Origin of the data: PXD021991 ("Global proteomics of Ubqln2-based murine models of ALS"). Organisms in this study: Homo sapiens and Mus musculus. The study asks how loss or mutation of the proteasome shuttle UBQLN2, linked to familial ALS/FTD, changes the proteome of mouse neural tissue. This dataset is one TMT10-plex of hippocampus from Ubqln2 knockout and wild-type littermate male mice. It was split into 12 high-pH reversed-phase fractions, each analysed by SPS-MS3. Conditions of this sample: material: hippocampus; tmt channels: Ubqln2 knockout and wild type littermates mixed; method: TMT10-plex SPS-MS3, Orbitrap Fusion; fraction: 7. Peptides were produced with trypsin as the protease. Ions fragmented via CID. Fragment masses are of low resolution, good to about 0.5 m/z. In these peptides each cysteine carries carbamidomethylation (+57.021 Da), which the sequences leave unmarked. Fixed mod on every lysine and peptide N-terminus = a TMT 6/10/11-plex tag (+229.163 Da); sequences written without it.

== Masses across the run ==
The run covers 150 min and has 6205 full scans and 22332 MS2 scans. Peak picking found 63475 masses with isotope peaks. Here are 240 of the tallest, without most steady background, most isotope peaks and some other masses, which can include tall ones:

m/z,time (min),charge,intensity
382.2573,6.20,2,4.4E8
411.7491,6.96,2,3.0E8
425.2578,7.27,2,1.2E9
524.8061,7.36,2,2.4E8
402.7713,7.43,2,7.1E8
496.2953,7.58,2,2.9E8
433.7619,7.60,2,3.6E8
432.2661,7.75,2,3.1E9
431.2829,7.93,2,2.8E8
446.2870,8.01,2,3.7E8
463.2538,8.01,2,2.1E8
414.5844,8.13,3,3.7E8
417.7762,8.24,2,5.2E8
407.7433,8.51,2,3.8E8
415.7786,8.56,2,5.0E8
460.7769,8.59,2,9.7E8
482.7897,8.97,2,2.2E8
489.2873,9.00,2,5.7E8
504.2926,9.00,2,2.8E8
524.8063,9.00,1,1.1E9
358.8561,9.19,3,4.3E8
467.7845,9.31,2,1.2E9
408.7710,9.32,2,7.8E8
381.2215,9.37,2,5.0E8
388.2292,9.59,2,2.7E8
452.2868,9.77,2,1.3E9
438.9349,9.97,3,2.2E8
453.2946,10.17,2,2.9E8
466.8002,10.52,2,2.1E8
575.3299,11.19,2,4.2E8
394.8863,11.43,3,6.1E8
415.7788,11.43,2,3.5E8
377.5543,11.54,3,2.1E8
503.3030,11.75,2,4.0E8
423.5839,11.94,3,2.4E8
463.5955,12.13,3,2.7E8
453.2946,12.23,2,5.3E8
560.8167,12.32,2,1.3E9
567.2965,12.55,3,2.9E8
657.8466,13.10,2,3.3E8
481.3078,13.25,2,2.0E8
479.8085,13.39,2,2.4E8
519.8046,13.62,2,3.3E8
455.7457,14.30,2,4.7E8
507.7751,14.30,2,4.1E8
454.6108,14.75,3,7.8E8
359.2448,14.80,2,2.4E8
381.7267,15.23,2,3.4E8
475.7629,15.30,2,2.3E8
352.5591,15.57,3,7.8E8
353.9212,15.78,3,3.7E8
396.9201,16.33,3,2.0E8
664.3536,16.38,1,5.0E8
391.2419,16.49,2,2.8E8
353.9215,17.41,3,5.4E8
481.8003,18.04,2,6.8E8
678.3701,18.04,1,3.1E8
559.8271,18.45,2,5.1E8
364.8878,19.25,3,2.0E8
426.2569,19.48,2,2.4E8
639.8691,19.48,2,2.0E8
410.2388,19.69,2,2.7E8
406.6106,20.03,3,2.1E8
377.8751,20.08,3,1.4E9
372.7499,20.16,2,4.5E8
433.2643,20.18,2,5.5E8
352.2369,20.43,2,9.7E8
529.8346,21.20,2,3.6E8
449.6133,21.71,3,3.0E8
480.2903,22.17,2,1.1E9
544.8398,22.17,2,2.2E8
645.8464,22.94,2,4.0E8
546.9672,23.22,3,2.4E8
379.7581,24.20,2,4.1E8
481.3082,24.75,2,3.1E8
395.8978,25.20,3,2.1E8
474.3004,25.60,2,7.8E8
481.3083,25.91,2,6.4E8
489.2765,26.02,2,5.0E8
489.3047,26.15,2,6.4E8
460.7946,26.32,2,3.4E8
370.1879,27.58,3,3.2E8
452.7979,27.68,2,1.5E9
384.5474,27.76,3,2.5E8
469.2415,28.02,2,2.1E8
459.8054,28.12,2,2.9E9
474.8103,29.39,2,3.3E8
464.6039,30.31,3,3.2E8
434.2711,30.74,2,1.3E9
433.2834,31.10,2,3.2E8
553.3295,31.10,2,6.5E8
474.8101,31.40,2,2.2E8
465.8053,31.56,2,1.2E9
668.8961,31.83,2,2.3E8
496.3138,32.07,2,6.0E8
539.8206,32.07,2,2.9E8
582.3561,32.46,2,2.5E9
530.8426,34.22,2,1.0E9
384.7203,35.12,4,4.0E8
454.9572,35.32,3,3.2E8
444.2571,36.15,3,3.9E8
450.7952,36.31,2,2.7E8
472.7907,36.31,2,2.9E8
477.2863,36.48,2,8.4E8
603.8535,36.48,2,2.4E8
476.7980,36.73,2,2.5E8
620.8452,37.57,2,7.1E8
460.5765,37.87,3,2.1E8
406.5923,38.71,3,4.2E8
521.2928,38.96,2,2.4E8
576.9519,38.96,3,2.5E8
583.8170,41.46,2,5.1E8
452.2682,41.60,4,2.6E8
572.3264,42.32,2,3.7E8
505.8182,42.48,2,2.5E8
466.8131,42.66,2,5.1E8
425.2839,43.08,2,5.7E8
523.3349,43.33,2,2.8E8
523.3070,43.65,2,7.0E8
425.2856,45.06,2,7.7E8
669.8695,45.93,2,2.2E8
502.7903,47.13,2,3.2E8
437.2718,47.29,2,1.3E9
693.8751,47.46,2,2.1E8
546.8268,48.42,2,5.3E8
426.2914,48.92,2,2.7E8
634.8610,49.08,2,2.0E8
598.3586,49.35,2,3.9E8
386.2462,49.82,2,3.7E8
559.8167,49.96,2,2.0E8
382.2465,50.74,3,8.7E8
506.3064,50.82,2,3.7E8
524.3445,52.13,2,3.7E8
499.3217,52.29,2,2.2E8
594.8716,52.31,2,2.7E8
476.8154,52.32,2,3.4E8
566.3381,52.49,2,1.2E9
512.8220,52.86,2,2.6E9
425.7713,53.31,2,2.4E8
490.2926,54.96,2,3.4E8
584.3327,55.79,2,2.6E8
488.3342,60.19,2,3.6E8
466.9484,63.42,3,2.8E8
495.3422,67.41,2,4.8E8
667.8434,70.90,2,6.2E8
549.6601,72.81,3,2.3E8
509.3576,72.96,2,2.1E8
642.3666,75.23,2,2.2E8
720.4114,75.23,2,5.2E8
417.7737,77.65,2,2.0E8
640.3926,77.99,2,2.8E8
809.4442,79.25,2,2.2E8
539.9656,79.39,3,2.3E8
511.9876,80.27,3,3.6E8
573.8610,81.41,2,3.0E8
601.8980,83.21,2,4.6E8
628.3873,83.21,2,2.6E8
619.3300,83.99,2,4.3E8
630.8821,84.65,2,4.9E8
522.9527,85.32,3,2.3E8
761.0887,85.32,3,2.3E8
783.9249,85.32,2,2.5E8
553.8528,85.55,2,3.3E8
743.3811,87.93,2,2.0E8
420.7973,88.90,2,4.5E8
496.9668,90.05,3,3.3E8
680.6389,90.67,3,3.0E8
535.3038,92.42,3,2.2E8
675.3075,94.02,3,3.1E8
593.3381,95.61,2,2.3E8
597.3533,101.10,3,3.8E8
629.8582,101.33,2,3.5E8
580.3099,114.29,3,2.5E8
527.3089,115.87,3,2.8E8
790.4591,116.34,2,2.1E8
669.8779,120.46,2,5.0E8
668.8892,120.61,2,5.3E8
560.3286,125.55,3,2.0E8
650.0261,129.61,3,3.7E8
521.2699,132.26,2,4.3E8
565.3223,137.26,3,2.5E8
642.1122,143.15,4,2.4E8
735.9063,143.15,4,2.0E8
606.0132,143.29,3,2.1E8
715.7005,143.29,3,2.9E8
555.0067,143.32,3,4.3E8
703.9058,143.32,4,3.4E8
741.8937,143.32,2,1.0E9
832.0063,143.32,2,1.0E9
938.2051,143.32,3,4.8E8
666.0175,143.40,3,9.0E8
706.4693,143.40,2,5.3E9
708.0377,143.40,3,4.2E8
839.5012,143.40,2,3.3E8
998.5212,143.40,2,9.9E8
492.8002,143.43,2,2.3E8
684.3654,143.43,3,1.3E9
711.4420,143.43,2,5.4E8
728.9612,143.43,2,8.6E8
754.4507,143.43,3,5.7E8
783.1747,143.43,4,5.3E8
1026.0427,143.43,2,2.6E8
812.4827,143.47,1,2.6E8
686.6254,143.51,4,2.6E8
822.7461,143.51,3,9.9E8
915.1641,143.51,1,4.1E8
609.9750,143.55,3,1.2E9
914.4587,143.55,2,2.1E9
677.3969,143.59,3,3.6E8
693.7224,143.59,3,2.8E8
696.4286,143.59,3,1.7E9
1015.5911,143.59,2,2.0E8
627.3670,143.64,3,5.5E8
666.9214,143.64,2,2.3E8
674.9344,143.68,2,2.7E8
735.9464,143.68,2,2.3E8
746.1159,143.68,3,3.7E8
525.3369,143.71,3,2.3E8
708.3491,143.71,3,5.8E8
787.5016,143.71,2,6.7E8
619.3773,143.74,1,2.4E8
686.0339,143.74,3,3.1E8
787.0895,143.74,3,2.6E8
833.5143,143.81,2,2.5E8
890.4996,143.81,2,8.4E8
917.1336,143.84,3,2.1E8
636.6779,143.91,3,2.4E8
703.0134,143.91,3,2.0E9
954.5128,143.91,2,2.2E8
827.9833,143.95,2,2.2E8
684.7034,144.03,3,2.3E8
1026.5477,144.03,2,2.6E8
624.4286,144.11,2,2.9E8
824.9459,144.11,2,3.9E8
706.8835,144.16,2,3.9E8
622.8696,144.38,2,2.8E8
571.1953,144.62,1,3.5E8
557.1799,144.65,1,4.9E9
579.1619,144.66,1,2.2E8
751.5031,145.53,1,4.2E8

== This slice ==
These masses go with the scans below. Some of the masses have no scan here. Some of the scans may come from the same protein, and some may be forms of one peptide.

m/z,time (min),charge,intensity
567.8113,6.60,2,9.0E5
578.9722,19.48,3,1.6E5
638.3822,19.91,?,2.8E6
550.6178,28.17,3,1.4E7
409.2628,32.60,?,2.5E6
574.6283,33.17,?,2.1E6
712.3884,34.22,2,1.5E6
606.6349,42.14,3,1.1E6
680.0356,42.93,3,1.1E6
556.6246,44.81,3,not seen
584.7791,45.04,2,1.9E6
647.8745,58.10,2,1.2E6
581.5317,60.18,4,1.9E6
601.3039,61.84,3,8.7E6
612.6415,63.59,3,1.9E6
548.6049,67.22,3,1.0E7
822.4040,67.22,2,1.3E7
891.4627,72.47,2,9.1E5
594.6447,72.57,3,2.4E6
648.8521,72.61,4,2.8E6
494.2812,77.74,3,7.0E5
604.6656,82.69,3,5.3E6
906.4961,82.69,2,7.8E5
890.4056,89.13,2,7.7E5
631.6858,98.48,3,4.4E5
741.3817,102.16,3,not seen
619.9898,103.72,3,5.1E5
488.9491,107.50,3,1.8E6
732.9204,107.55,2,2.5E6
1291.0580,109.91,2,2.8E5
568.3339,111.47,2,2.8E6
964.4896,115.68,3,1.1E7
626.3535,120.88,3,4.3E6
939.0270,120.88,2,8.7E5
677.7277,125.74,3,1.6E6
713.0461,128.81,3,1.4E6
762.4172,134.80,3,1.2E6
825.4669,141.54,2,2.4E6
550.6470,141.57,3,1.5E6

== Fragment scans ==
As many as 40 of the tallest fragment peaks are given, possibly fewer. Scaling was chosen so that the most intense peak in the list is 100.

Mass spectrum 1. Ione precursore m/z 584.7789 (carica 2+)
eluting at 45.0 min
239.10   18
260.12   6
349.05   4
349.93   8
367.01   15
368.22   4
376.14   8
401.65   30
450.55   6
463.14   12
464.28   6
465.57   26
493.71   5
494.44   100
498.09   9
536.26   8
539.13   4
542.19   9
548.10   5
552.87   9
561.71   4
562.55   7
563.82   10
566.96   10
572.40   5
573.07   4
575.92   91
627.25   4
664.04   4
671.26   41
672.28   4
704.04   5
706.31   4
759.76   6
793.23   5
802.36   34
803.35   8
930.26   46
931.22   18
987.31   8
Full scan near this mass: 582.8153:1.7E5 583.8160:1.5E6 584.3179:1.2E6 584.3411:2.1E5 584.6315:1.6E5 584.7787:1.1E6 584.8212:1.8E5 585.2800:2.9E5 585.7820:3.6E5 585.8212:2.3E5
Putative IDs:
1. GPSAEMQGY 99%
Protein: Ras/Rap GTPase-activating protein SynGAP (Syngap1, F6SEU4)
Ion assignments: 239.10 y2 +GY, 367.01 y3 +Q, 498.09 y4 +M, 627.25 y5 +E, 542.19 b4, 671.26 b5 +E, 802.36 b6 +M, 930.26 b7 +Q, 987.31 b8 +G, 349.05 y3-H2O, 349.93 y3-NH3, 575.92 parent-H2O 2+, 672.28 b5 iso1, 803.35 b6 iso1, 931.22 b7 iso1

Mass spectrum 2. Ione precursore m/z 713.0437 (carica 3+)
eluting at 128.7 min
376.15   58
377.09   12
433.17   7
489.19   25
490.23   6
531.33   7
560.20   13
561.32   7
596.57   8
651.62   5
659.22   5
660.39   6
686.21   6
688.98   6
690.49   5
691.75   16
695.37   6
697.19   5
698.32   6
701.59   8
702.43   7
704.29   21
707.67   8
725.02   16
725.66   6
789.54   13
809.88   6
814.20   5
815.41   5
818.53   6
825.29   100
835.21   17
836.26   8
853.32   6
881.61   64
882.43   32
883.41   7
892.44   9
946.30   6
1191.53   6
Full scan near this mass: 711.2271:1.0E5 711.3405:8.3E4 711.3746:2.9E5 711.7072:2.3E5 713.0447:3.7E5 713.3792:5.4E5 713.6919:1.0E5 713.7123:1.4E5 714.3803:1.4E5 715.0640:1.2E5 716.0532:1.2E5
Putative IDs:
1. GCQFLGPAMQEEALK 99%
Protein: Roquin-1 (Rc3h1, Q4VGL6) (or a close relative)
Ion assignments: 376.15 y1 +K, 489.19 y2 +L, 560.20 y3 +A, 946.30 y6 +QEE, 835.21 b5, 892.44 b6 +G, 1191.53 b9 +PAM, 596.57 b9 2+, 660.39 b10 2+ +Q, 725.02 b11 2+ +E, 789.54 b12 2+ +E, 825.29 b13 2+ +A, 881.61 b14 2+ +L, 704.29 b4-H2O, 377.09 y1 iso1, 490.23 y2 iso1, 836.26 b5 iso1

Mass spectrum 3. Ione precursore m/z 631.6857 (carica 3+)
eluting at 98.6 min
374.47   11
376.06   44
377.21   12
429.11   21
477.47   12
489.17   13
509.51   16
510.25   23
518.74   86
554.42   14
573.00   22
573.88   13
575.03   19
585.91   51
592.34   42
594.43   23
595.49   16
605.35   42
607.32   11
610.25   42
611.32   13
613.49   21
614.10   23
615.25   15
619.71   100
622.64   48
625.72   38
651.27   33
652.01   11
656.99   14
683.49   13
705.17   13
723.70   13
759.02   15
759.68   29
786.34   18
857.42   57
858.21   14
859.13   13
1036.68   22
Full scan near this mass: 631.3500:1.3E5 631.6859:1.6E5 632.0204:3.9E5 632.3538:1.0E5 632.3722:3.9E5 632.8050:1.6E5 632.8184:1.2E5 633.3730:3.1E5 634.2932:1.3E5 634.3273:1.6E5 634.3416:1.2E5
Putative IDs:
1. ISVGAEAPSM(ox)IDTK 99%
Protein: 5-oxoprolinase (Oplah, Q8K010)
Ion assignments: 376.06 y1 +K, 592.34 y3 +DT, 705.17 y4 +I, 518.74 y7 2+ +PSM(ox), 554.42 y8 2+ +A, 786.34 b6, 857.42 b7 +A, 429.11 b7 2+, 651.27 b11 2+, 759.68 b13 2+ +DT, 585.91 b10-H2O 2+, 477.47 y2 or b8 2+, 625.72 parent-H2O 3+, 377.21 y1 iso1

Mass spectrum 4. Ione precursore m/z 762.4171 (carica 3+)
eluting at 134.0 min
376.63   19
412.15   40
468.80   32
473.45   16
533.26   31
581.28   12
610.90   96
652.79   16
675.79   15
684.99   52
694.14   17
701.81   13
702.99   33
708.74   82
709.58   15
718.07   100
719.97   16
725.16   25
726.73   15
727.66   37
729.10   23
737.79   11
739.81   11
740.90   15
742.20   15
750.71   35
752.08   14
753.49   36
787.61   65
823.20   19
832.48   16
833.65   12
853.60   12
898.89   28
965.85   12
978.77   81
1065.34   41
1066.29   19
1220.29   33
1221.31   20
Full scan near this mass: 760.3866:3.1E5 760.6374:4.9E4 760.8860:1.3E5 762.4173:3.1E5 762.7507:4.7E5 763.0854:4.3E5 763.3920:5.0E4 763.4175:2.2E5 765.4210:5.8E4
Putative IDs:
1. GSLPPAALEPQTTVIHNPVD 90%
Protein: Calcium/calmodulin-dependent protein kinase type II subunit beta (Camk2b, P28652)
Ion assignments: 694.14 y6, 1220.29 y11, 610.90 y11 2+, 752.08 b6, 376.63 b6 2+, 823.20 b7 +A, 1065.34 b9 +LE, 533.26 b9 2+, 978.77 b17 2+, 737.79 b13-H2O 2+, 1066.29 b9 iso1, 1221.31 y11 iso1

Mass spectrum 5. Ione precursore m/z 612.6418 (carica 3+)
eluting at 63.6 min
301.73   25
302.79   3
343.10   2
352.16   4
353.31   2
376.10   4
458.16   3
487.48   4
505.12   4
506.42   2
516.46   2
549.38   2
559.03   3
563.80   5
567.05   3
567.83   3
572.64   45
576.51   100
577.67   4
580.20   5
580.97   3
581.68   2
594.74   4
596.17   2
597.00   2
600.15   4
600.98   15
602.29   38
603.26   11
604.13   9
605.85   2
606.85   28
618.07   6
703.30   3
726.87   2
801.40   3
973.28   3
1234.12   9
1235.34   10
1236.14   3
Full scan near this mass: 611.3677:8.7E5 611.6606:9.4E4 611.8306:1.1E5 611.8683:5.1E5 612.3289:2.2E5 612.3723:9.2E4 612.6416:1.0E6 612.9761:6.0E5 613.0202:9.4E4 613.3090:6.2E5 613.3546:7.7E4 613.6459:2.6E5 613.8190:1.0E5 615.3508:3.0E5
Putative IDs:
1. LDPDTSDCTPEK 99%
Protein: Mitogen-activated protein kinase kinase kinase 12 (Map3k12, Q60700)
Ion assignments: 376.10 y1 +K, 505.12 y2 +E, 602.29 y3 +P, 301.73 y3 2+, 703.30 y4 +T, 352.16 y4 2+, 343.10 b1 +L, 458.16 b2 +D, 973.28 b7, 567.05 b8 2+ +C, 1234.12 b9 +T, 606.85 parent-H2O 3+, 603.26 y3 iso1

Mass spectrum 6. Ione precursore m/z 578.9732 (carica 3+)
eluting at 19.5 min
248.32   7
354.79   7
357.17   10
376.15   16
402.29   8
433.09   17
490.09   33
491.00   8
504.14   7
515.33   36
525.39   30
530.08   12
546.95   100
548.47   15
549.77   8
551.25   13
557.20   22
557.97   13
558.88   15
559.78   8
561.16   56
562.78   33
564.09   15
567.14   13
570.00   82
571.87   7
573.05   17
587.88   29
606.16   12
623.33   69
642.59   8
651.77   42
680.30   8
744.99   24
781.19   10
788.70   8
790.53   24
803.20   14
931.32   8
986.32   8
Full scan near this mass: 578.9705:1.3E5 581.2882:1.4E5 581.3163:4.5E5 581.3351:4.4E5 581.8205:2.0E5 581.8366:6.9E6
Putative IDs:
1. SQDSGVQQDAGGK 99%
Protein: Little elongation complex subunit 1 (Ice1, E9Q286)
Ion assignments: 376.15 y1 +K, 433.09 y2 +G, 490.09 y3 +G, 561.16 y4 +A, 803.20 b6, 931.32 b7 +Q, 530.08 b8 2+ +Q, 587.88 b9 2+ +D, 623.33 b10 2+ +A, 651.77 b11 2+ +G, 680.30 b12 2+ +G, 642.59 b11-H2O 2+, 573.05 parent-H2O 3+, 491.00 y3 iso1

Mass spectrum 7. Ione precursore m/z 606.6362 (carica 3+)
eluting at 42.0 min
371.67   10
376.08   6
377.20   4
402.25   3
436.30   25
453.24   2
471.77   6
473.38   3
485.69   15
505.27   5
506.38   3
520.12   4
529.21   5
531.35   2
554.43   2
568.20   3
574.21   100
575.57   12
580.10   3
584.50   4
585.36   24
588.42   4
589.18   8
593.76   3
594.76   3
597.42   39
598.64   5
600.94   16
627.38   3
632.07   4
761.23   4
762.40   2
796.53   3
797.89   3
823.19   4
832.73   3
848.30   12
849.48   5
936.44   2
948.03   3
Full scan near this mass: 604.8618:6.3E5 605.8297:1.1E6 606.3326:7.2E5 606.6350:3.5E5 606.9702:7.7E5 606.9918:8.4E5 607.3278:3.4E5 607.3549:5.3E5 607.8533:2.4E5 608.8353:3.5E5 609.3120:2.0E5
Putative IDs:
1. IM(ox)HDEVSETENIR 99%
Protein: Ras-specific guanine nucleotide-releasing factor 1 (Rasgrf1, P27671)
Ion assignments: 402.25 y3 +NIR, 531.35 y4 +E, 761.23 y6 +ET, 848.30 y7 +S, 627.38 b3 +IM(ox)H, 371.67 b4 2+ +D, 436.30 b5 2+ +E, 485.69 b6 2+ +V, 529.21 b7 2+ +S, 593.76 b8 2+ +E, 600.94 parent-H2O 3+, 762.40 y6 iso1, 849.48 y7 iso1

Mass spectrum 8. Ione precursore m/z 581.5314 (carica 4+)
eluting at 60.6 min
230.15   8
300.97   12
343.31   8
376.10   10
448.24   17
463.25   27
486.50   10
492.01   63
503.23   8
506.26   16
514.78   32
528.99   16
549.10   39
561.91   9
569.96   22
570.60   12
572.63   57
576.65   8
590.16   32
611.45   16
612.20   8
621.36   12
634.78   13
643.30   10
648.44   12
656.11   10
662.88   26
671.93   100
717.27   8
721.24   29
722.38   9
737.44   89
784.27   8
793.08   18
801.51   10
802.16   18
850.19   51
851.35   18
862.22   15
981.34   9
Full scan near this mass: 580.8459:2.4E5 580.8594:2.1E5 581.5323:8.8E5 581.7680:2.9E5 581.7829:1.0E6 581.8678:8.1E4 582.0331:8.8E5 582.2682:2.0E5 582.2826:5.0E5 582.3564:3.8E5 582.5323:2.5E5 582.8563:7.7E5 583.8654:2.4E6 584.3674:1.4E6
Putative IDs:
1. LCSMEMGQEHQYHSK 99%
Protein: Calcium-dependent secretion activator 1 (Cadps, Q80TJ1)
Ion assignments: 376.10 y1 +K, 463.25 y2 +S, 514.78 y6 2+, 643.30 y8 2+ +QE, 671.93 y9 2+ +G, 448.24 y9 3+, 737.44 y10 2+ +M, 492.01 y10 3+, 802.16 y11 2+ +E, 343.31 b1 +L, 503.23 b2 +C, 590.16 b3 +S, 721.24 b4 +M, 850.19 b5 +E, 981.34 b6 +M, 648.44 b9 2+ +GQE, 717.27 b10 2+ +H, 862.22 b12 2+ +QY, 662.88 y9-H2O 2+, 722.38 b4 iso1, 851.35 b5 iso1

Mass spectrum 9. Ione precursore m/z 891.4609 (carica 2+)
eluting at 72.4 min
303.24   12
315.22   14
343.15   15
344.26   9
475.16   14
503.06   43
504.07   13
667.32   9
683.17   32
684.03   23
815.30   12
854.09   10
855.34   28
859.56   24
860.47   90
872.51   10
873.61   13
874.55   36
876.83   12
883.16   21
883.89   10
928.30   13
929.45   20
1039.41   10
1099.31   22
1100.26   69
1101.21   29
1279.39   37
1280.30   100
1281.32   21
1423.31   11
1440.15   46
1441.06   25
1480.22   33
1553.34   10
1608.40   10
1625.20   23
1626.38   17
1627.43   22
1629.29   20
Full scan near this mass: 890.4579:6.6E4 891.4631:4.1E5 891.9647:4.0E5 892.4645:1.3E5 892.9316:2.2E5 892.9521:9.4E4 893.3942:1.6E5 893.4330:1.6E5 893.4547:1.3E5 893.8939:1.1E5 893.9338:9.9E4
Putative IDs:
1. LCPGSALGNPGPEQR 90%
Protein: Anion exchange protein 3 (Slc4a3, P16283)
Ion assignments: 303.24 y2 +QR, 683.17 y6, 854.09 y8 +GN, 1279.39 y13, 343.15 b1 +L, 503.06 b2 +C, 815.30 b6, 928.30 b7 +L, 1099.31 b9 +GN, 315.22 a1, 475.16 a2, 883.16 parent-NH3 2+, 504.07 b2 iso1

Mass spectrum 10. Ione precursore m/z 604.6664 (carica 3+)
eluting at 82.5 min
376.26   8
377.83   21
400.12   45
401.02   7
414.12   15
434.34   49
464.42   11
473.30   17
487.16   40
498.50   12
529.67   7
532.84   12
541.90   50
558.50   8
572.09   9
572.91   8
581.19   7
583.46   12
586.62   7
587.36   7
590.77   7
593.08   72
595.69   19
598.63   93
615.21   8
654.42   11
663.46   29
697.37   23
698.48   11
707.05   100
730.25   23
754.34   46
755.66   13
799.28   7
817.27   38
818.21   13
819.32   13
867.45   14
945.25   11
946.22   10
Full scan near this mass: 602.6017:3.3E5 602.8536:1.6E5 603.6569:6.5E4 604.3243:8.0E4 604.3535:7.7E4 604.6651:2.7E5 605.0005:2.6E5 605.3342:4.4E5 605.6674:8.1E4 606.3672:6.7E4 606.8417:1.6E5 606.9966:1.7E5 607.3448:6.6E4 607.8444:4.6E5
Putative IDs:
1. ALPSVGLQSDQSPQR 99%
Protein: Anion exchange protein 3 (Slc4a3, P16283)
Ion assignments: 400.12 y3 +PQR, 487.16 y4 +S, 615.21 y5 +Q, 730.25 y6 +D, 817.27 y7 +S, 945.25 y8 +Q, 473.30 y8 2+, 529.67 y9 2+ +L, 558.50 y10 2+ +G, 414.12 b2 +AL, 697.37 b5 +PSV, 754.34 b6 +G, 377.83 b6 2+, 867.45 b7 +L, 434.34 b7 2+, 498.50 b8 2+ +Q, 541.90 b9 2+ +S, 663.46 b11 2+ +DQ, 707.05 b12 2+ +S, 799.28 y7-H2O, 532.84 b9-H2O 2+, 654.42 b11-H2O 2+, 598.63 parent-H2O 3+, 401.02 y3 iso1, 698.48 b5 iso1, 818.21 y7 iso1

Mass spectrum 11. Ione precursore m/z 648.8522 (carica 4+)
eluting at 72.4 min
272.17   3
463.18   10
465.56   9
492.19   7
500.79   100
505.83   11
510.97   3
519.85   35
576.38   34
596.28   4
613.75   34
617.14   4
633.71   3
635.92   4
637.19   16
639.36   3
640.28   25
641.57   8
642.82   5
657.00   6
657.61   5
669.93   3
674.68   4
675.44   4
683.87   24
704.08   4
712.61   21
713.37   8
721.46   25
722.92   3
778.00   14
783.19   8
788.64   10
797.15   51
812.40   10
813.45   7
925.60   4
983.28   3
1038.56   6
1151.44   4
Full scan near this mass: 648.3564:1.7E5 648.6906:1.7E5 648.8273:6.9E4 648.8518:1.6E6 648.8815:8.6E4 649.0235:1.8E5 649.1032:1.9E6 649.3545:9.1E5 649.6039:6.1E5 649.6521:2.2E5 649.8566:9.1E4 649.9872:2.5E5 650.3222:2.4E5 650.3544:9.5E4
Putative IDs:
1. PRPSSGNLLQSPEPSYGPARPR 90%
Protein: Ras/Rap GTPase-activating protein SynGAP (Syngap1, F6SEU4)
Ion assignments: 272.17 y2 +PR, 596.28 y5 +PAR, 500.79 y9 2+, 657.61 y12 2+ +SPE, 721.46 y13 2+ +Q, 778.00 y14 2+ +L, 642.82 y18 3+, 704.08 y20 3+ +PS, 925.60 b7, 463.18 b7 2+, 1038.56 b8 +L, 519.85 b8 2+, 576.38 b9 2+ +L, 640.28 b10 2+ +Q, 683.87 b11 2+ +S, 797.15 b13 2+ +PE, 712.61 y13-H2O 2+, 613.75 y11 2+ or y17 3+

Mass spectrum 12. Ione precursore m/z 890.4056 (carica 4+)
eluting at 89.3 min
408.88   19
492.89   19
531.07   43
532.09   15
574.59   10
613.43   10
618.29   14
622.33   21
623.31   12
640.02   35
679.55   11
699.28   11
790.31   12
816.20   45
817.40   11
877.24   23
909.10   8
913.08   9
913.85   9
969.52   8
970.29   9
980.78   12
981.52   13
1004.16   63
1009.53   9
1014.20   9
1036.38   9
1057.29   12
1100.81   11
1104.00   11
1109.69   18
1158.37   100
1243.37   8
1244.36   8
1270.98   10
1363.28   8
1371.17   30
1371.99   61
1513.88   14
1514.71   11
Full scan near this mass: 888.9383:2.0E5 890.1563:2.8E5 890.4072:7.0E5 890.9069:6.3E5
Putative IDs:
1. RVEELQYMGDESSANSSSDPESNPTSPMAGR selected as M+1 85%
Protein: La-related protein 6 (Larp6, Q8BN59)
Ion assignments: 531.07 y5, 618.29 y6 +S, 816.20 y8 +PT, 408.88 y8 2+, 1243.37 y12, 622.33 y12 2+, 492.89 b6 2+, 574.59 b7 2+ +Y, 640.02 b8 2+ +M, 790.31 b11 2+ +GDE, 877.24 b13 2+ +SS, 913.08 b14 2+ +A, 970.29 b15 2+ +N, 1057.29 b17 2+ +SS, 1100.81 b18 2+ +S, 1158.37 b19 2+ +D, 1270.98 b21 2+ +PE, 1371.99 b23 2+ +SN, 1513.88 b26 2+ +PTS, 532.09 y5 iso1

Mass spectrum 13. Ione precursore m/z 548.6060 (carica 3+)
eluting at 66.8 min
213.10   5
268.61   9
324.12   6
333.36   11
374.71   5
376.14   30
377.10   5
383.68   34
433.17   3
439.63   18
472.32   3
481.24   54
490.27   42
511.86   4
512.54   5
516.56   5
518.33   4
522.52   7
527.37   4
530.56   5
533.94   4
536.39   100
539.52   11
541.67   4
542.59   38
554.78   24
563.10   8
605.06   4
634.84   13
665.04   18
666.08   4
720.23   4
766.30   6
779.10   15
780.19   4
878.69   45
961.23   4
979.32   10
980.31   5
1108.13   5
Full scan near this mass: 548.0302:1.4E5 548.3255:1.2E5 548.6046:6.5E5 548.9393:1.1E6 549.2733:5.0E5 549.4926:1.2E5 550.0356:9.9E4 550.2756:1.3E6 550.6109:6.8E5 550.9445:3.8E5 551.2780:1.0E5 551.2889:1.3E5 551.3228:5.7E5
Putative IDs:
1. FDDGDVTECK 99%
Protein: Ubiquitin carboxyl-terminal hydrolase 9X (Usp9x, P70398) (or a close relative)
Ion assignments: 376.14 y1 +K, 536.39 y2 +C, 268.61 y2 2+, 665.04 y3 +E, 333.36 y3 2+, 766.30 y4 +T, 383.68 y4 2+, 433.17 y5 2+ +V, 779.10 b5, 439.63 b6 2+ +V, 979.32 b7 +T, 490.27 b7 2+, 554.78 b8 2+ +E, 634.84 b9 2+ +C, 961.23 b7-H2O, 481.24 b7-H2O 2+, 542.59 parent-H2O 3+, 666.08 y3 iso1, 780.19 b5 iso1

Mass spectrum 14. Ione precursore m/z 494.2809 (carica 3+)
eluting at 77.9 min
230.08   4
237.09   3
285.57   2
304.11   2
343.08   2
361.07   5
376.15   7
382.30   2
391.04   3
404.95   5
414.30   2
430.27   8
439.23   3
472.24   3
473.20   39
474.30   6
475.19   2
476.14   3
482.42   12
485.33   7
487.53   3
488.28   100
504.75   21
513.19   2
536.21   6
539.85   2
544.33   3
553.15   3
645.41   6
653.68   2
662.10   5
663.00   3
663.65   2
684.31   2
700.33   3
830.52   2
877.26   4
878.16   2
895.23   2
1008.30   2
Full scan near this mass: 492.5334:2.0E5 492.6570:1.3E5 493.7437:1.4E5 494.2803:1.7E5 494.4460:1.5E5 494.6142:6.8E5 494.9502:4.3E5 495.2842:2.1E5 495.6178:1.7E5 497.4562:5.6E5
Putative IDs:
1. LCM(ox)ASSLPK 95%
Protein: Ras-specific guanine nucleotide-releasing factor 1 (Rasgrf1, P27671)
Ion assignments: 376.15 y1 +K, 473.20 y2 +P, 404.95 b5 2+, 504.75 b7 2+ +SL, 485.33 b2-H2O, 488.28 parent-H2O 3+, 474.30 y2 iso1

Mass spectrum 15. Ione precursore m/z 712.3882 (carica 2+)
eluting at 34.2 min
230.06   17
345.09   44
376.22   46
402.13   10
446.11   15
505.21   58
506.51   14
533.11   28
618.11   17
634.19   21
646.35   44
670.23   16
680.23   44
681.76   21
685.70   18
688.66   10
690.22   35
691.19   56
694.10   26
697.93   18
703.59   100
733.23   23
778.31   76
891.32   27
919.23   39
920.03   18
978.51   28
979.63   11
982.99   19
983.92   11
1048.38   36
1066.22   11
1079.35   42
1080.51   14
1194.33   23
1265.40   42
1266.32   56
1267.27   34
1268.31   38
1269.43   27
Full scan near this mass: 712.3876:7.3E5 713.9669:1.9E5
Putative IDs:
1. DTSLSGEEK 99%
Protein: Transmembrane and coiled-coil domain-containing protein 3 (Tmco3, Q8BH01)
Ion assignments: 376.22 y1 +K, 505.21 y2 +E, 634.19 y3 +E, 691.19 y4 +G, 778.31 y5 +S, 891.32 y6 +L, 978.51 y7 +S, 1079.35 y8 +T, 345.09 b1 +D, 446.11 b2 +T, 533.11 b3 +S, 646.35 b4 +L, 733.23 b5 +S, 919.23 b7 +GE, 1048.38 b8 +E, 703.59 parent-H2O 2+, 920.03 b7 iso1, 979.63 y7 iso1, 1080.51 y8 iso1

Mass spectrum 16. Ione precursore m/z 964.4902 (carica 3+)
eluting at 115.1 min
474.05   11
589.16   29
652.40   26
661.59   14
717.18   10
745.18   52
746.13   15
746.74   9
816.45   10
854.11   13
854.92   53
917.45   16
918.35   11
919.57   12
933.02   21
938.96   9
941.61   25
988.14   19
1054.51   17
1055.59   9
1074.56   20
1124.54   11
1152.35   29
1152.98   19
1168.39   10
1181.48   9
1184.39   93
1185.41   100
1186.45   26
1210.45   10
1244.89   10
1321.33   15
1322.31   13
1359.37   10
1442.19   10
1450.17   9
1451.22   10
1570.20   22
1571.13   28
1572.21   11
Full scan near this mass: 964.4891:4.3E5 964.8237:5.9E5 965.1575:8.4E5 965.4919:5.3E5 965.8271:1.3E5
Putative IDs:
1. EDDGVPVICQVEHPAVTGNLQTQR 99%
Protein: Cell adhesion molecule 1 (Cadm1, Q8R5M8)
Ion assignments: 816.45 y7, 917.45 y8 +T, 1184.39 y11 +PAV, 661.59 y12 2+ +H, 919.57 y16 2+, 1152.35 y21 2+, 474.05 b2 +ED, 589.16 b3 +D, 745.18 b5 +GV, 1054.51 b8 +PVI, 988.14 b16 2+, 1124.54 b19 2+ +TGN, 1244.89 b21 2+ +LQ, 1359.37 b23 2+ +TQ, 652.40 y12-H2O 2+, 746.13 b5 iso1, 918.35 y8 iso1, 1055.59 b8 iso1

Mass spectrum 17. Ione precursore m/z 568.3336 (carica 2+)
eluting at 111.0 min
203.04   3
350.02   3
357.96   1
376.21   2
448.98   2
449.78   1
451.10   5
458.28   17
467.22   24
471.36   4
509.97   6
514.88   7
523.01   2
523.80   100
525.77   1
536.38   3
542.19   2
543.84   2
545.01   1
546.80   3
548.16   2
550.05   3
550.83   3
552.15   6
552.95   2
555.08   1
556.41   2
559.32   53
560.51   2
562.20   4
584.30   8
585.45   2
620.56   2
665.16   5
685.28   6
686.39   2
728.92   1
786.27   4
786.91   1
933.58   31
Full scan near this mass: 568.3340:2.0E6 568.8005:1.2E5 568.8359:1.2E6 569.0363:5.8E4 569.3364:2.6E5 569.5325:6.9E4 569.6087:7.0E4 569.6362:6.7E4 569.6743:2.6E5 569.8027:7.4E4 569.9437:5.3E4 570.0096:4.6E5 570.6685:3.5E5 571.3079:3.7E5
Putative IDs:
1. GAILTTM(ox)LA 99%
Protein: Calcium/calmodulin-dependent protein kinase type II subunit beta (Camk2b, P28652) (or a close relative)
Ion assignments: 203.04 y2 +LA, 350.02 y3 +M(ox), 451.10 y4 +T, 552.15 y5 +T, 665.16 y6 +L, 471.36 b3 +GAI, 584.30 b4 +L, 685.28 b5 +T, 786.27 b6 +T, 933.58 b7 +M(ox), 559.32 parent-H2O 2+, 552.95 y5 iso1, 585.45 b4 iso1, 686.39 b5 iso1

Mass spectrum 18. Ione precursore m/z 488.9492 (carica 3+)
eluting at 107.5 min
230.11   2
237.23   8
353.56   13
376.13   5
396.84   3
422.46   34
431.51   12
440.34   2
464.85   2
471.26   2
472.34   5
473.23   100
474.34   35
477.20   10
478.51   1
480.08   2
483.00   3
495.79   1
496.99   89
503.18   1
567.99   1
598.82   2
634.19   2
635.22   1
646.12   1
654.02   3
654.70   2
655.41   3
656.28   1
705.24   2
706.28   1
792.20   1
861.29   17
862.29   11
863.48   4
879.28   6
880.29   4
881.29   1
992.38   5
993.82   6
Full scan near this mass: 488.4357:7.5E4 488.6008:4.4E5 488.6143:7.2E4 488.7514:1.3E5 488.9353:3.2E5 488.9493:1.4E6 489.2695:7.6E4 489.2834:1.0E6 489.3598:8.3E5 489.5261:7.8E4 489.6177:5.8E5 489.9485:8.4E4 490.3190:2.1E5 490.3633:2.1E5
Against scan 14, this peptide measures about 16.00 Da lighter. Shared peaks include that scan's y1 and y2. Shifted by that mass, divided by the ion's charge: scan 14's b5 2+ to 396.84, b7 2+ to 496.99.
Putative IDs:
1. LCMASSLPK 99%
Protein: Ras-specific guanine nucleotide-releasing factor 1 (Rasgrf1, P27671)
Ion assignments: 376.13 y1 +K, 473.23 y2 +P, 237.23 y2 2+, 503.18 b2 +LC, 634.19 b3 +M, 705.24 b4 +A, 353.56 b4 2+, 396.84 b5 2+ +S, 879.28 b6 +S, 440.34 b6 2+, 992.38 b7 +L, 496.99 b7 2+, 655.41 y4-H2O, 861.29 b6-H2O, 431.51 b6-H2O 2+ or b6-NH3 2+, 483.00 parent-H2O 3+, 474.34 y2 iso1, 635.22 b3 iso1, 656.28 y4-H2O iso1, 706.28 b4 iso1, 862.29 b6-H2O iso1, 880.29 b6 iso1

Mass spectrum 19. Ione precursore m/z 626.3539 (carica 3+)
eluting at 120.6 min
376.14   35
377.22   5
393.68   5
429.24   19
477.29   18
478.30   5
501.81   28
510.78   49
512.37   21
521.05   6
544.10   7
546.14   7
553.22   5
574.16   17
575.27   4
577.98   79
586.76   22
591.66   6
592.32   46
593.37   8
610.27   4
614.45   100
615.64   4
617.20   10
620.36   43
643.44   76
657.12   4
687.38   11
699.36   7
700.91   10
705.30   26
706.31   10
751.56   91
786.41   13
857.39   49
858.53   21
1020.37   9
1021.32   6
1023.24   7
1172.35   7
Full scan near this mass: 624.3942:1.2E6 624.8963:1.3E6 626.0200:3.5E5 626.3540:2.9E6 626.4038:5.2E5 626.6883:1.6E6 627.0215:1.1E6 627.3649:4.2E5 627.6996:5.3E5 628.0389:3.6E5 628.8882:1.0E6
Against scan 3, this peptide measures about 16.00 Da lighter. Recurring here: scan 3's b6, b7, b7 2+, y1, y3 and y4. Shifted by that mass, divided by the ion's charge: scan 3's b11 2+ to 643.44, b13 2+ to 751.56, y7 2+ to 510.78, y8 2+ to 546.14.
Putative IDs:
1. ISVGAEAPSMIDTK 99%
Protein: 5-oxoprolinase (Oplah, Q8K010)
Ion assignments: 376.14 y1 +K, 477.29 y2 +T, 592.32 y3 +D, 705.30 y4 +I, 1020.37 y7 +PSM, 510.78 y7 2+, 546.14 y8 2+ +A, 786.41 b6, 857.39 b7 +A, 429.24 b7 2+, 586.76 b10 2+ +PSM, 643.44 b11 2+ +I, 700.91 b12 2+ +D, 751.56 b13 2+ +T, 574.16 y3-H2O, 687.38 y4-H2O, 501.81 y7-H2O 2+, 512.37 b9-H2O 2+, 577.98 b10-H2O 2+, 620.36 parent-H2O 3+, 377.22 y1 iso1, 478.30 y2 iso1, 593.37 y3 iso1, 706.31 y4 iso1, 858.53 b7 iso1, 1021.32 y7 iso1

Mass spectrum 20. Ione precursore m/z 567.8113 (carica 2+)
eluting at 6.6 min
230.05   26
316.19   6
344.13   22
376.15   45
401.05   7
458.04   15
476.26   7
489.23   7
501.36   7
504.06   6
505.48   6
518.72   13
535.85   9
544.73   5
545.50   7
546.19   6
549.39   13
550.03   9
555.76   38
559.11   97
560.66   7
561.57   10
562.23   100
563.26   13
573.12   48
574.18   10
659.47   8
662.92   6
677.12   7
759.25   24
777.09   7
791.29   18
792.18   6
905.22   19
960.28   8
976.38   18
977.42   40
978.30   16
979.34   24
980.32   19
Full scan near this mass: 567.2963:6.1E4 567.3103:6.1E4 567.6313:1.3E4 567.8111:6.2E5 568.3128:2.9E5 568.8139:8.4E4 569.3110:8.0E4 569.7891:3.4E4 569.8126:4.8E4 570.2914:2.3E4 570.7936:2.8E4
Putative IDs:
1. NGGDGEK 98%
Protein: Ubiquitin carboxyl-terminal hydrolase 9X (Usp9x, P70398)
Ion assignments: 376.15 y1 +K, 562.23 y3 +GE, 677.12 y4 +D, 791.29 y6 +GG, 344.13 b1 +N, 401.05 b2 +G, 458.04 b3 +G, 573.12 b4 +D, 759.25 b6 +GE, 316.19 a1, 559.11 parent-H2O 2+, 563.26 y3 iso1, 574.18 b4 iso1, 792.18 y6 iso1

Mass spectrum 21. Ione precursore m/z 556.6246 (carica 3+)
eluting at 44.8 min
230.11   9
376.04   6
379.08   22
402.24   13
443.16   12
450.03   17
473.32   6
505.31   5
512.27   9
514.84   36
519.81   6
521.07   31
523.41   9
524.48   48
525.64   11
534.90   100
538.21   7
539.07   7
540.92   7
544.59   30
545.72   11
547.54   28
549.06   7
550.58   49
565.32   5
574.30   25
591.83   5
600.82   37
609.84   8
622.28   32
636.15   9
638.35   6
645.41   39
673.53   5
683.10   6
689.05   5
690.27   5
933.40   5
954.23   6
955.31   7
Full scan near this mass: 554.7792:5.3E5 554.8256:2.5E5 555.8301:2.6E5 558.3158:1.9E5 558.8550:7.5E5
Putative IDs:
1. LSQGSGSSITAAGM(ox)R 90%
Protein: Ras/Rap GTPase-activating protein SynGAP (Syngap1, F6SEU4)
Ion assignments: 379.08 y3 +GM(ox)R, 450.03 y4 +A, 521.07 y5 +A, 622.28 y6 +T, 933.40 b8, 574.30 b10 2+ +IT, 609.84 b11 2+ +A, 645.41 b12 2+ +A, 514.84 b9-H2O 2+, 565.32 b10-H2O 2+, 600.82 b11-H2O 2+, 636.15 b12-H2O 2+, 402.24 a2, 550.58 parent-H2O 3+

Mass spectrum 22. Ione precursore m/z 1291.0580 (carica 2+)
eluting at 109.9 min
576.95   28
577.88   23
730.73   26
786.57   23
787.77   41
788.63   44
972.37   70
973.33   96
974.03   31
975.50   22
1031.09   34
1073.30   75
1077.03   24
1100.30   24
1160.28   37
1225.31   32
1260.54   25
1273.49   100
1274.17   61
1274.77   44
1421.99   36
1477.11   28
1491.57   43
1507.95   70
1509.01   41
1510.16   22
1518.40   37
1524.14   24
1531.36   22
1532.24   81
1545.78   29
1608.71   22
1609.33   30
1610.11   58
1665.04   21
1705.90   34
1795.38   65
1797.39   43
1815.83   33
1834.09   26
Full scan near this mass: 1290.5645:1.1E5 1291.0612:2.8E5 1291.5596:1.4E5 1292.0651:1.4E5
Putative IDs:
1. DNLTLWTSEN(deam)QGDEGDAGEGEN 20%
2. DNLTLWTSENQ(deam)GDEGDAGEGEN 10%
3. DN(deam)LTLWTSENQGDEGDAGEGEN 5%
Localization is not certain.
Protein: 14-3-3 protein beta/alpha (Ywhab, Q9CQV8), if the peptide is right
Ion assignments, taking the likeliest candidate: 1609.33 y16, 1795.38 y17 +W, 972.37 b6, 1073.30 b7 +T, 1160.28 b8 +S

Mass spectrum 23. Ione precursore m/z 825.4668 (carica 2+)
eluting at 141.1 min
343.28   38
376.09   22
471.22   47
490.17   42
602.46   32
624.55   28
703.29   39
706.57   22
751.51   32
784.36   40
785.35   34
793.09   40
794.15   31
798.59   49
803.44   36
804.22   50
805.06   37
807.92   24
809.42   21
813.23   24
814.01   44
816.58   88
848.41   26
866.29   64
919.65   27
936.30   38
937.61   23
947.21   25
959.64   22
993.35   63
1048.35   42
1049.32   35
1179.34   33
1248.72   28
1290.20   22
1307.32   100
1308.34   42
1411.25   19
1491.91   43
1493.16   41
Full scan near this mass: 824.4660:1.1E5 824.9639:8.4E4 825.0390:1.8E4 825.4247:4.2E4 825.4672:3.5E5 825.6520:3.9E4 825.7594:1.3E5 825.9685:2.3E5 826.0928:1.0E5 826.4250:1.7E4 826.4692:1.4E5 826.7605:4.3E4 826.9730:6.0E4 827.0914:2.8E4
Putative IDs:
1. IQMTYPLQGLTR 85%
Protein: Cell adhesion molecule 1 (Cadm1, Q8R5M8)
Ion assignments: 784.36 y7, 947.21 y8 +Y, 1048.35 y9 +T, 1179.34 y10 +M, 1307.32 y11 +Q, 343.28 b1 +I, 471.22 b2 +Q, 602.46 b3 +M, 703.29 b4 +T, 866.29 b5 +Y, 848.41 b5-H2O, 816.58 parent-H2O 2+, 1049.32 y9 iso1, 1308.34 y11 iso1

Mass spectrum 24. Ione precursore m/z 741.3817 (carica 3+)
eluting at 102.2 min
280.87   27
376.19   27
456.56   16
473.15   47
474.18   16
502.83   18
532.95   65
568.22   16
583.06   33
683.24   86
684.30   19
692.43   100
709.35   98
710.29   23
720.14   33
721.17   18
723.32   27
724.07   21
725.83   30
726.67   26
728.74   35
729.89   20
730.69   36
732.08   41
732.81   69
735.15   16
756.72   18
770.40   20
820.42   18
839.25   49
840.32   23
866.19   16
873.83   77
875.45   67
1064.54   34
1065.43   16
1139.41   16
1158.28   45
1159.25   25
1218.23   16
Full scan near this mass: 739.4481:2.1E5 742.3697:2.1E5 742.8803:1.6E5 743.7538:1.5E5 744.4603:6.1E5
Putative IDs:
1. GGEPPGDTFAPFHGYSK 99%
Protein: Ras/Rap GTPase-activating protein SynGAP (Syngap1, F6SEU4)
Ion assignments: 376.19 y1 +K, 683.24 y4 +GYS, 820.42 y5 +H, 1064.54 y7 +PF, 532.95 y7 2+, 568.22 y8 2+ +A, 692.43 y10 2+ +TF, 875.45 y14 2+, 473.15 b3 +GGE, 724.07 b6 +PPG, 839.25 b7 +D, 1158.28 b10 +TFA, 770.40 b13 2+ +PFH, 474.18 b3 iso1, 684.30 y4 iso1, 840.32 b7 iso1, 1065.43 y7 iso1, 1159.25 b10 iso1

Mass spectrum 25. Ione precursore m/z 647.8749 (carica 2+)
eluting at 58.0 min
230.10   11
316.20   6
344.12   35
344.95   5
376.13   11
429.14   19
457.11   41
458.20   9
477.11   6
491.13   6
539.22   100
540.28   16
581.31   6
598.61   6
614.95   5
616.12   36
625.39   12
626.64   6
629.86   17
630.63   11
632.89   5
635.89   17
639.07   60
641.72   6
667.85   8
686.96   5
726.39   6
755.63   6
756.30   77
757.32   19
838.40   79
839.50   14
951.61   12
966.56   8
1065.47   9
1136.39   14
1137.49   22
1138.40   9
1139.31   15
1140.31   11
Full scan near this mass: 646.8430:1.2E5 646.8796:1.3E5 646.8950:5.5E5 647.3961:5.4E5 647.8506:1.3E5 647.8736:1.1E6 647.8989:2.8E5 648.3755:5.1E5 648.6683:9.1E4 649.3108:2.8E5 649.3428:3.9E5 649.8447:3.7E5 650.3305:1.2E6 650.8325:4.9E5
Putative IDs:
1. NLPSDYK 95%
Protein: Pleckstrin homology domain-containing family A member 7 (Plekha7, Q3UIL6)
Ion assignments: 376.13 y1 +K, 539.22 y2 +Y, 838.40 y5 +PSD, 951.61 y6 +L, 344.12 b1 +N, 457.11 b2 +L, 756.30 b5 +PSD, 316.20 a1, 429.14 a2, 639.07 parent-H2O 2+, 458.20 b2 iso1, 540.28 y2 iso1, 757.32 b5 iso1, 839.50 y5 iso1

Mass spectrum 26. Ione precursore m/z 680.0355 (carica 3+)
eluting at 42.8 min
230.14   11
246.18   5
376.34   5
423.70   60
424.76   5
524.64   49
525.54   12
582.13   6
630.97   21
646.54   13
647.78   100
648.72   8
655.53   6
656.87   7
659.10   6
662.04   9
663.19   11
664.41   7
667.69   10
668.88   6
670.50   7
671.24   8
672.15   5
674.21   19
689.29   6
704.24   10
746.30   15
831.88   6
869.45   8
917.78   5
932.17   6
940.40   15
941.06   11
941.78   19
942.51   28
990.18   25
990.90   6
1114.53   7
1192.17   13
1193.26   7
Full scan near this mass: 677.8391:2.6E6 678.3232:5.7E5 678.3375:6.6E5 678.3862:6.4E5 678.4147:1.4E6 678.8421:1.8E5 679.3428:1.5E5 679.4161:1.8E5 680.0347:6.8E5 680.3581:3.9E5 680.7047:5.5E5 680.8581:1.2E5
Putative IDs:
1. AGSADDEDSDIKK 99%
Protein: Ras-specific guanine nucleotide-releasing factor 1 (Rasgrf1, P27671)
Ion assignments: 423.70 y3 2+ +IKK, 524.64 y5 2+ +SD, 582.13 y6 2+ +D, 646.54 y7 2+ +E, 704.24 y8 2+ +D, 869.45 y12 2+, 630.97 b5, 746.30 b6 +D, 990.18 b8 +ED, 1192.17 b10 +SD, 674.21 parent-H2O 3+, 1193.26 b10 iso1

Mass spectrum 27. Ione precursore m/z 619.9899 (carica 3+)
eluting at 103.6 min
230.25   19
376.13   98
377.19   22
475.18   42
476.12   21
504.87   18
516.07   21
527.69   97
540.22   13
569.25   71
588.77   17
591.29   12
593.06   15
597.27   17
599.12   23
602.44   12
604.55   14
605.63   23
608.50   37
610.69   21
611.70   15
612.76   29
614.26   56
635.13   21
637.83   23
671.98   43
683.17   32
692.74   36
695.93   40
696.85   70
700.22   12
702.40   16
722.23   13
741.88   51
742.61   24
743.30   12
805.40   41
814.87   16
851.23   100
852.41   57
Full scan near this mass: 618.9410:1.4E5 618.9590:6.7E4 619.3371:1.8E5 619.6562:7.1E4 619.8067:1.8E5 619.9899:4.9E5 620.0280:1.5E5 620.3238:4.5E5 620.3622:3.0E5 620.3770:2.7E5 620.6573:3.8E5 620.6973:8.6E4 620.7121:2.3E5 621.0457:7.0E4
Putative IDs:
1. LM(ox)ASDMIESCVK 50%
2. LMASDM(ox)IESCVK 45%
Localization is not certain.
Protein: Calcium-dependent secretion activator 1 (Cadps, Q80TJ1)
Ion assignments, taking the likeliest candidate: 376.13 y1 +K, 475.18 y2 +V, 635.13 y3 +C, 722.23 y4 +S, 851.23 y5 +E, 605.63 y8 2+ +DMI, 569.25 b8 2+, 692.74 b10 2+ +SC, 741.88 b11 2+ +V, 683.17 b10-H2O 2+, 377.19 y1 iso1, 852.41 y5 iso1

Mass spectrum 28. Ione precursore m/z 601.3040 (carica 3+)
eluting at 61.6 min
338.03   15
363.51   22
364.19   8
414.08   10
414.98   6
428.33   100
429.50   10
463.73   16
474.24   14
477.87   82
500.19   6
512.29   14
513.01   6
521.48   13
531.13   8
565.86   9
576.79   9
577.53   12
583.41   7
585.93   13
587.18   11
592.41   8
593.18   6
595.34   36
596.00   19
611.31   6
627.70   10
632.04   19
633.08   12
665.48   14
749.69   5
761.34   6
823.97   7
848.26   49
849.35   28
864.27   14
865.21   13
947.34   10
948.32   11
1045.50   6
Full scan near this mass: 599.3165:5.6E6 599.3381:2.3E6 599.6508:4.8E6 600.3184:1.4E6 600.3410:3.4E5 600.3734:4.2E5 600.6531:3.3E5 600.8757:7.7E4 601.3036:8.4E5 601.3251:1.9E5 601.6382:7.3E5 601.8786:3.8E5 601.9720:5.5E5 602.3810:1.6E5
Compared with scan 7, the neutral mass is about 16.00 Da lighter. Shared peaks include that scan's y4, y6 and y7. Shifted by that mass, divided by the ion's charge: scan 7's b3 to 611.31, b4 2+ to 363.51, b5 2+ to 428.33, b6 2+ to 477.87, b7 2+ to 521.48.
Putative IDs:
1. IMHDEVSETENIR 99%
Protein: Ras-specific guanine nucleotide-releasing factor 1 (Rasgrf1, P27671)
Ion assignments: 531.13 y4, 632.04 y5 +T, 761.34 y6 +E, 848.26 y7 +S, 947.34 y8 +V, 611.31 b3 +IMH, 363.51 b4 2+ +D, 428.33 b5 2+ +E, 477.87 b6 2+ +V, 521.48 b7 2+ +S, 585.93 b8 2+ +E, 587.18 y10-H2O 2+, 512.29 b7-H2O 2+, 576.79 b8-H2O 2+, 583.41 a3, 474.24 b2 or y8 2+, 595.34 parent-H2O 3+, 849.35 y7 iso1

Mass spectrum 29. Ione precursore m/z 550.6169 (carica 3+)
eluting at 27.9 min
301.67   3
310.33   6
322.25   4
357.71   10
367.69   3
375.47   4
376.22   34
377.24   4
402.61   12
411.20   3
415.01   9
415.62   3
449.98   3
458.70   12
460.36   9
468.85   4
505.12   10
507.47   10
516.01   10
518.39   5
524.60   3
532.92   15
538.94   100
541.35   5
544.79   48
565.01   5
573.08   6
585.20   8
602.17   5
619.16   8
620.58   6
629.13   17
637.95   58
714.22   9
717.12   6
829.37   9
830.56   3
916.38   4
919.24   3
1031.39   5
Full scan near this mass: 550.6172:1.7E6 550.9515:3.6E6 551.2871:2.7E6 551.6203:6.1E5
Putative IDs:
1. LNQEDSDNEK 99%
Protein: Protein Hook homolog 3 (Hook3, Q8BUK6)
Ion assignments: 376.22 y1 +K, 505.12 y2 +E, 619.16 y3 +N, 367.69 y4 2+ +D, 411.20 y5 2+ +S, 468.85 y6 2+ +D, 532.92 y7 2+ +E, 585.20 b3 +LNQ, 714.22 b4 +E, 357.71 b4 2+, 829.37 b5 +D, 415.01 b5 2+, 916.38 b6 +S, 458.70 b6 2+, 1031.39 b7 +D, 516.01 b7 2+, 573.08 b8 2+ +N, 637.95 b9 2+ +E, 602.17 y3-NH3, 919.24 y6-NH3, 402.61 y5-NH3 2+ or y5-H2O 2+, 629.13 b9-H2O 2+ or b9-NH3 2+, 544.79 parent-H2O 3+, 377.24 y1 iso1, 830.56 b5 iso1

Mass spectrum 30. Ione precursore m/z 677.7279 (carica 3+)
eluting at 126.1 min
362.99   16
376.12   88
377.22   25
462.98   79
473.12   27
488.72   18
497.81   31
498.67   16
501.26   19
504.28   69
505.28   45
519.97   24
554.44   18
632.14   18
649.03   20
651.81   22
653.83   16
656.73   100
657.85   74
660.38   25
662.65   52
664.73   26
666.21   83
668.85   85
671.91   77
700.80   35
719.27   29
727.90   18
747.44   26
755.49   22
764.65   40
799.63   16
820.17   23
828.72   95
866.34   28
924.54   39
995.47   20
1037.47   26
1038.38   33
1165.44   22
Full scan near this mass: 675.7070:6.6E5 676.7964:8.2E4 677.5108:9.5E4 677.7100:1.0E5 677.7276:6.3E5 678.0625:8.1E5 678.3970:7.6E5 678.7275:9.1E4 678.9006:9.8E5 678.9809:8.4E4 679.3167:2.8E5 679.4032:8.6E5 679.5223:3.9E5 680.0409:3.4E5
Putative IDs:
1. GTLPLNVIQM(ox)SQQK 99%
Protein: Protein shisa-6 (Shisa6, Q3UH99)
Ion assignments: 376.12 y1 +K, 504.28 y2 +Q, 632.14 y3 +Q, 719.27 y4 +S, 866.34 y5 +M(ox), 497.81 y6 2+ +Q, 554.44 y7 2+ +I, 501.26 b3 +GTL, 924.54 b7, 462.98 b7 2+, 1037.47 b8 +I, 656.73 b10 2+ +QM(ox), 700.80 b11 2+ +S, 764.65 b12 2+ +Q, 828.72 b13 2+ +Q, 651.81 y9-H2O 2+, 755.49 b12-H2O 2+, 473.12 a3, 671.91 parent-H2O 3+, 377.22 y1 iso1

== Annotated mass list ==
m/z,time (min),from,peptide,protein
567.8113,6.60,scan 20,NGGDGEK,Usp9x
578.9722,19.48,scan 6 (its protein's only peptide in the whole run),SQDSGVQQDAGGK,Ice1 (rests on one peptide)
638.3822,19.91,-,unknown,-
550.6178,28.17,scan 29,LNQEDSDNEK,Hook3
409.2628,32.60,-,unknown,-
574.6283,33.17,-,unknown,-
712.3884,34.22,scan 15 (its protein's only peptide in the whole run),DTSLSGEEK,Tmco3 (rests on one peptide)
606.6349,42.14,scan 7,IM(ox)HDEVSETENIR,Rasgrf1
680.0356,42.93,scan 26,AGSADDEDSDIKK,Rasgrf1
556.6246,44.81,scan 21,LSQGSGSSITAAGM(ox)R,Syngap1
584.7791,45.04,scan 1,GPSAEMQGY,Syngap1
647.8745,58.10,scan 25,NLPSDYK,Plekha7
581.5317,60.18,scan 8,LCSMEMGQEHQYHSK,Cadps
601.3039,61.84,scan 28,IMHDEVSETENIR,Rasgrf1
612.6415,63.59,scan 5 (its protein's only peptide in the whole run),LDPDTSDCTPEK,Map3k12 (rests on one peptide)
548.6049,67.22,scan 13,FDDGDVTECK,Usp9x (or a close relative)
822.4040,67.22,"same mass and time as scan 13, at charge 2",FDDGDVTECK,Usp9x (or a close relative)
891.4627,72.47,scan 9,LCPGSALGNPGPEQR,Slc4a3
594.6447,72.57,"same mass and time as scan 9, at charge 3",LCPGSALGNPGPEQR,Slc4a3
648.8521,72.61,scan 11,PRPSSGNLLQSPEPSYGPARPR,Syngap1
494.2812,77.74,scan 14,LCM(ox)ASSLPK,Rasgrf1
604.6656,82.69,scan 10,ALPSVGLQSDQSPQR,Slc4a3
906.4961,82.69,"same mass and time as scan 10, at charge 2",ALPSVGLQSDQSPQR,Slc4a3
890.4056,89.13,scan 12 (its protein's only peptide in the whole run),RVEELQYMGDESSANSSSDPESNPTSPMAGR selected as M+1,Larp6 (rests on one peptide)
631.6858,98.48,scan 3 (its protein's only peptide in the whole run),ISVGAEAPSM(ox)IDTK,Oplah (rests on one peptide)
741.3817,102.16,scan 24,GGEPPGDTFAPFHGYSK,Syngap1
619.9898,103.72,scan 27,LM(ox)ASDMIESCVK (site uncertain),Cadps
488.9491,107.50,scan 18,LCMASSLPK,Rasgrf1
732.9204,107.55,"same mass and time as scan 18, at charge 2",LCMASSLPK,Rasgrf1
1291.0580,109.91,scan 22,DNLTLWTSEN(deam)QGDEGDAGEGEN (only a guess),"Ywhab, if the peptide is right"
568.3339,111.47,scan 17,GAILTTM(ox)LA,Camk2b (or a close relative)
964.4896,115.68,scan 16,EDDGVPVICQVEHPAVTGNLQTQR,Cadm1
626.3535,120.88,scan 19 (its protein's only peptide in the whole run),ISVGAEAPSMIDTK,Oplah (rests on one peptide)
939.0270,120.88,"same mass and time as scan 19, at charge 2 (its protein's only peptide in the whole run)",ISVGAEAPSMIDTK,Oplah (rests on one peptide)
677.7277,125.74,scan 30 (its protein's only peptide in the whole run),GTLPLNVIQM(ox)SQQK,Shisa6 (rests on one peptide)
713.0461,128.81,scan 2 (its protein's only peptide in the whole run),GCQFLGPAMQEEALK,Rc3h1 (or a close relative) (rests on one peptide)
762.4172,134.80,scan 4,GSLPPAALEPQTTVIHNPVD,Camk2b
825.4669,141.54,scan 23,IQMTYPLQGLTR,Cadm1
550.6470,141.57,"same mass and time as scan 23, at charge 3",IQMTYPLQGLTR,Cadm1

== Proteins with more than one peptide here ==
- Scans 1, 11, 21 and 24: 4 peptides of Ras/Rap GTPase-activating protein SynGAP (Syngap1, F6SEU4). These scans cover residues 750-758, 891-905, 968-984 and 1081-1102 of its 1340 residues.
- Scans 4 and 17: 2 peptides of Calcium/calmodulin-dependent protein kinase type II subunit beta (Camk2b, P28652). These scans cover residues 302-310 and 370-389 of its 542 residues. 1 of the peptides could also come from a close relative.
- Scans 7, 14, 18, 26 and 28: 3 peptides of Ras-specific guanine nucleotide-releasing factor 1 (Rasgrf1, P27671). These scans cover residues 197-209, 426-438 and 789-797 of its 1262 residues.
- Scans 8 and 27: 2 peptides of Calcium-dependent secretion activator 1 (Cadps, Q80TJ1). These scans cover residues 1100-1111 and 1153-1167 of its 1355 residues.
- Scans 9 and 10: 2 peptides of Anion exchange protein 3 (Slc4a3, P16283). These scans cover residues 187-201 and 235-249 of its 1227 residues.
- Scans 13 and 20: 2 peptides of Ubiquitin carboxyl-terminal hydrolase 9X (Usp9x, P70398). These scans cover residues 1888-1894 and 1900-1909 of its 2559 residues. 1 of the peptides could also come from a close relative.
- Scans 16 and 23: 2 peptides of Cell adhesion molecule 1 (Cadm1, Q8R5M8). These scans cover residues 215-238 and 250-261 of its 456 residues.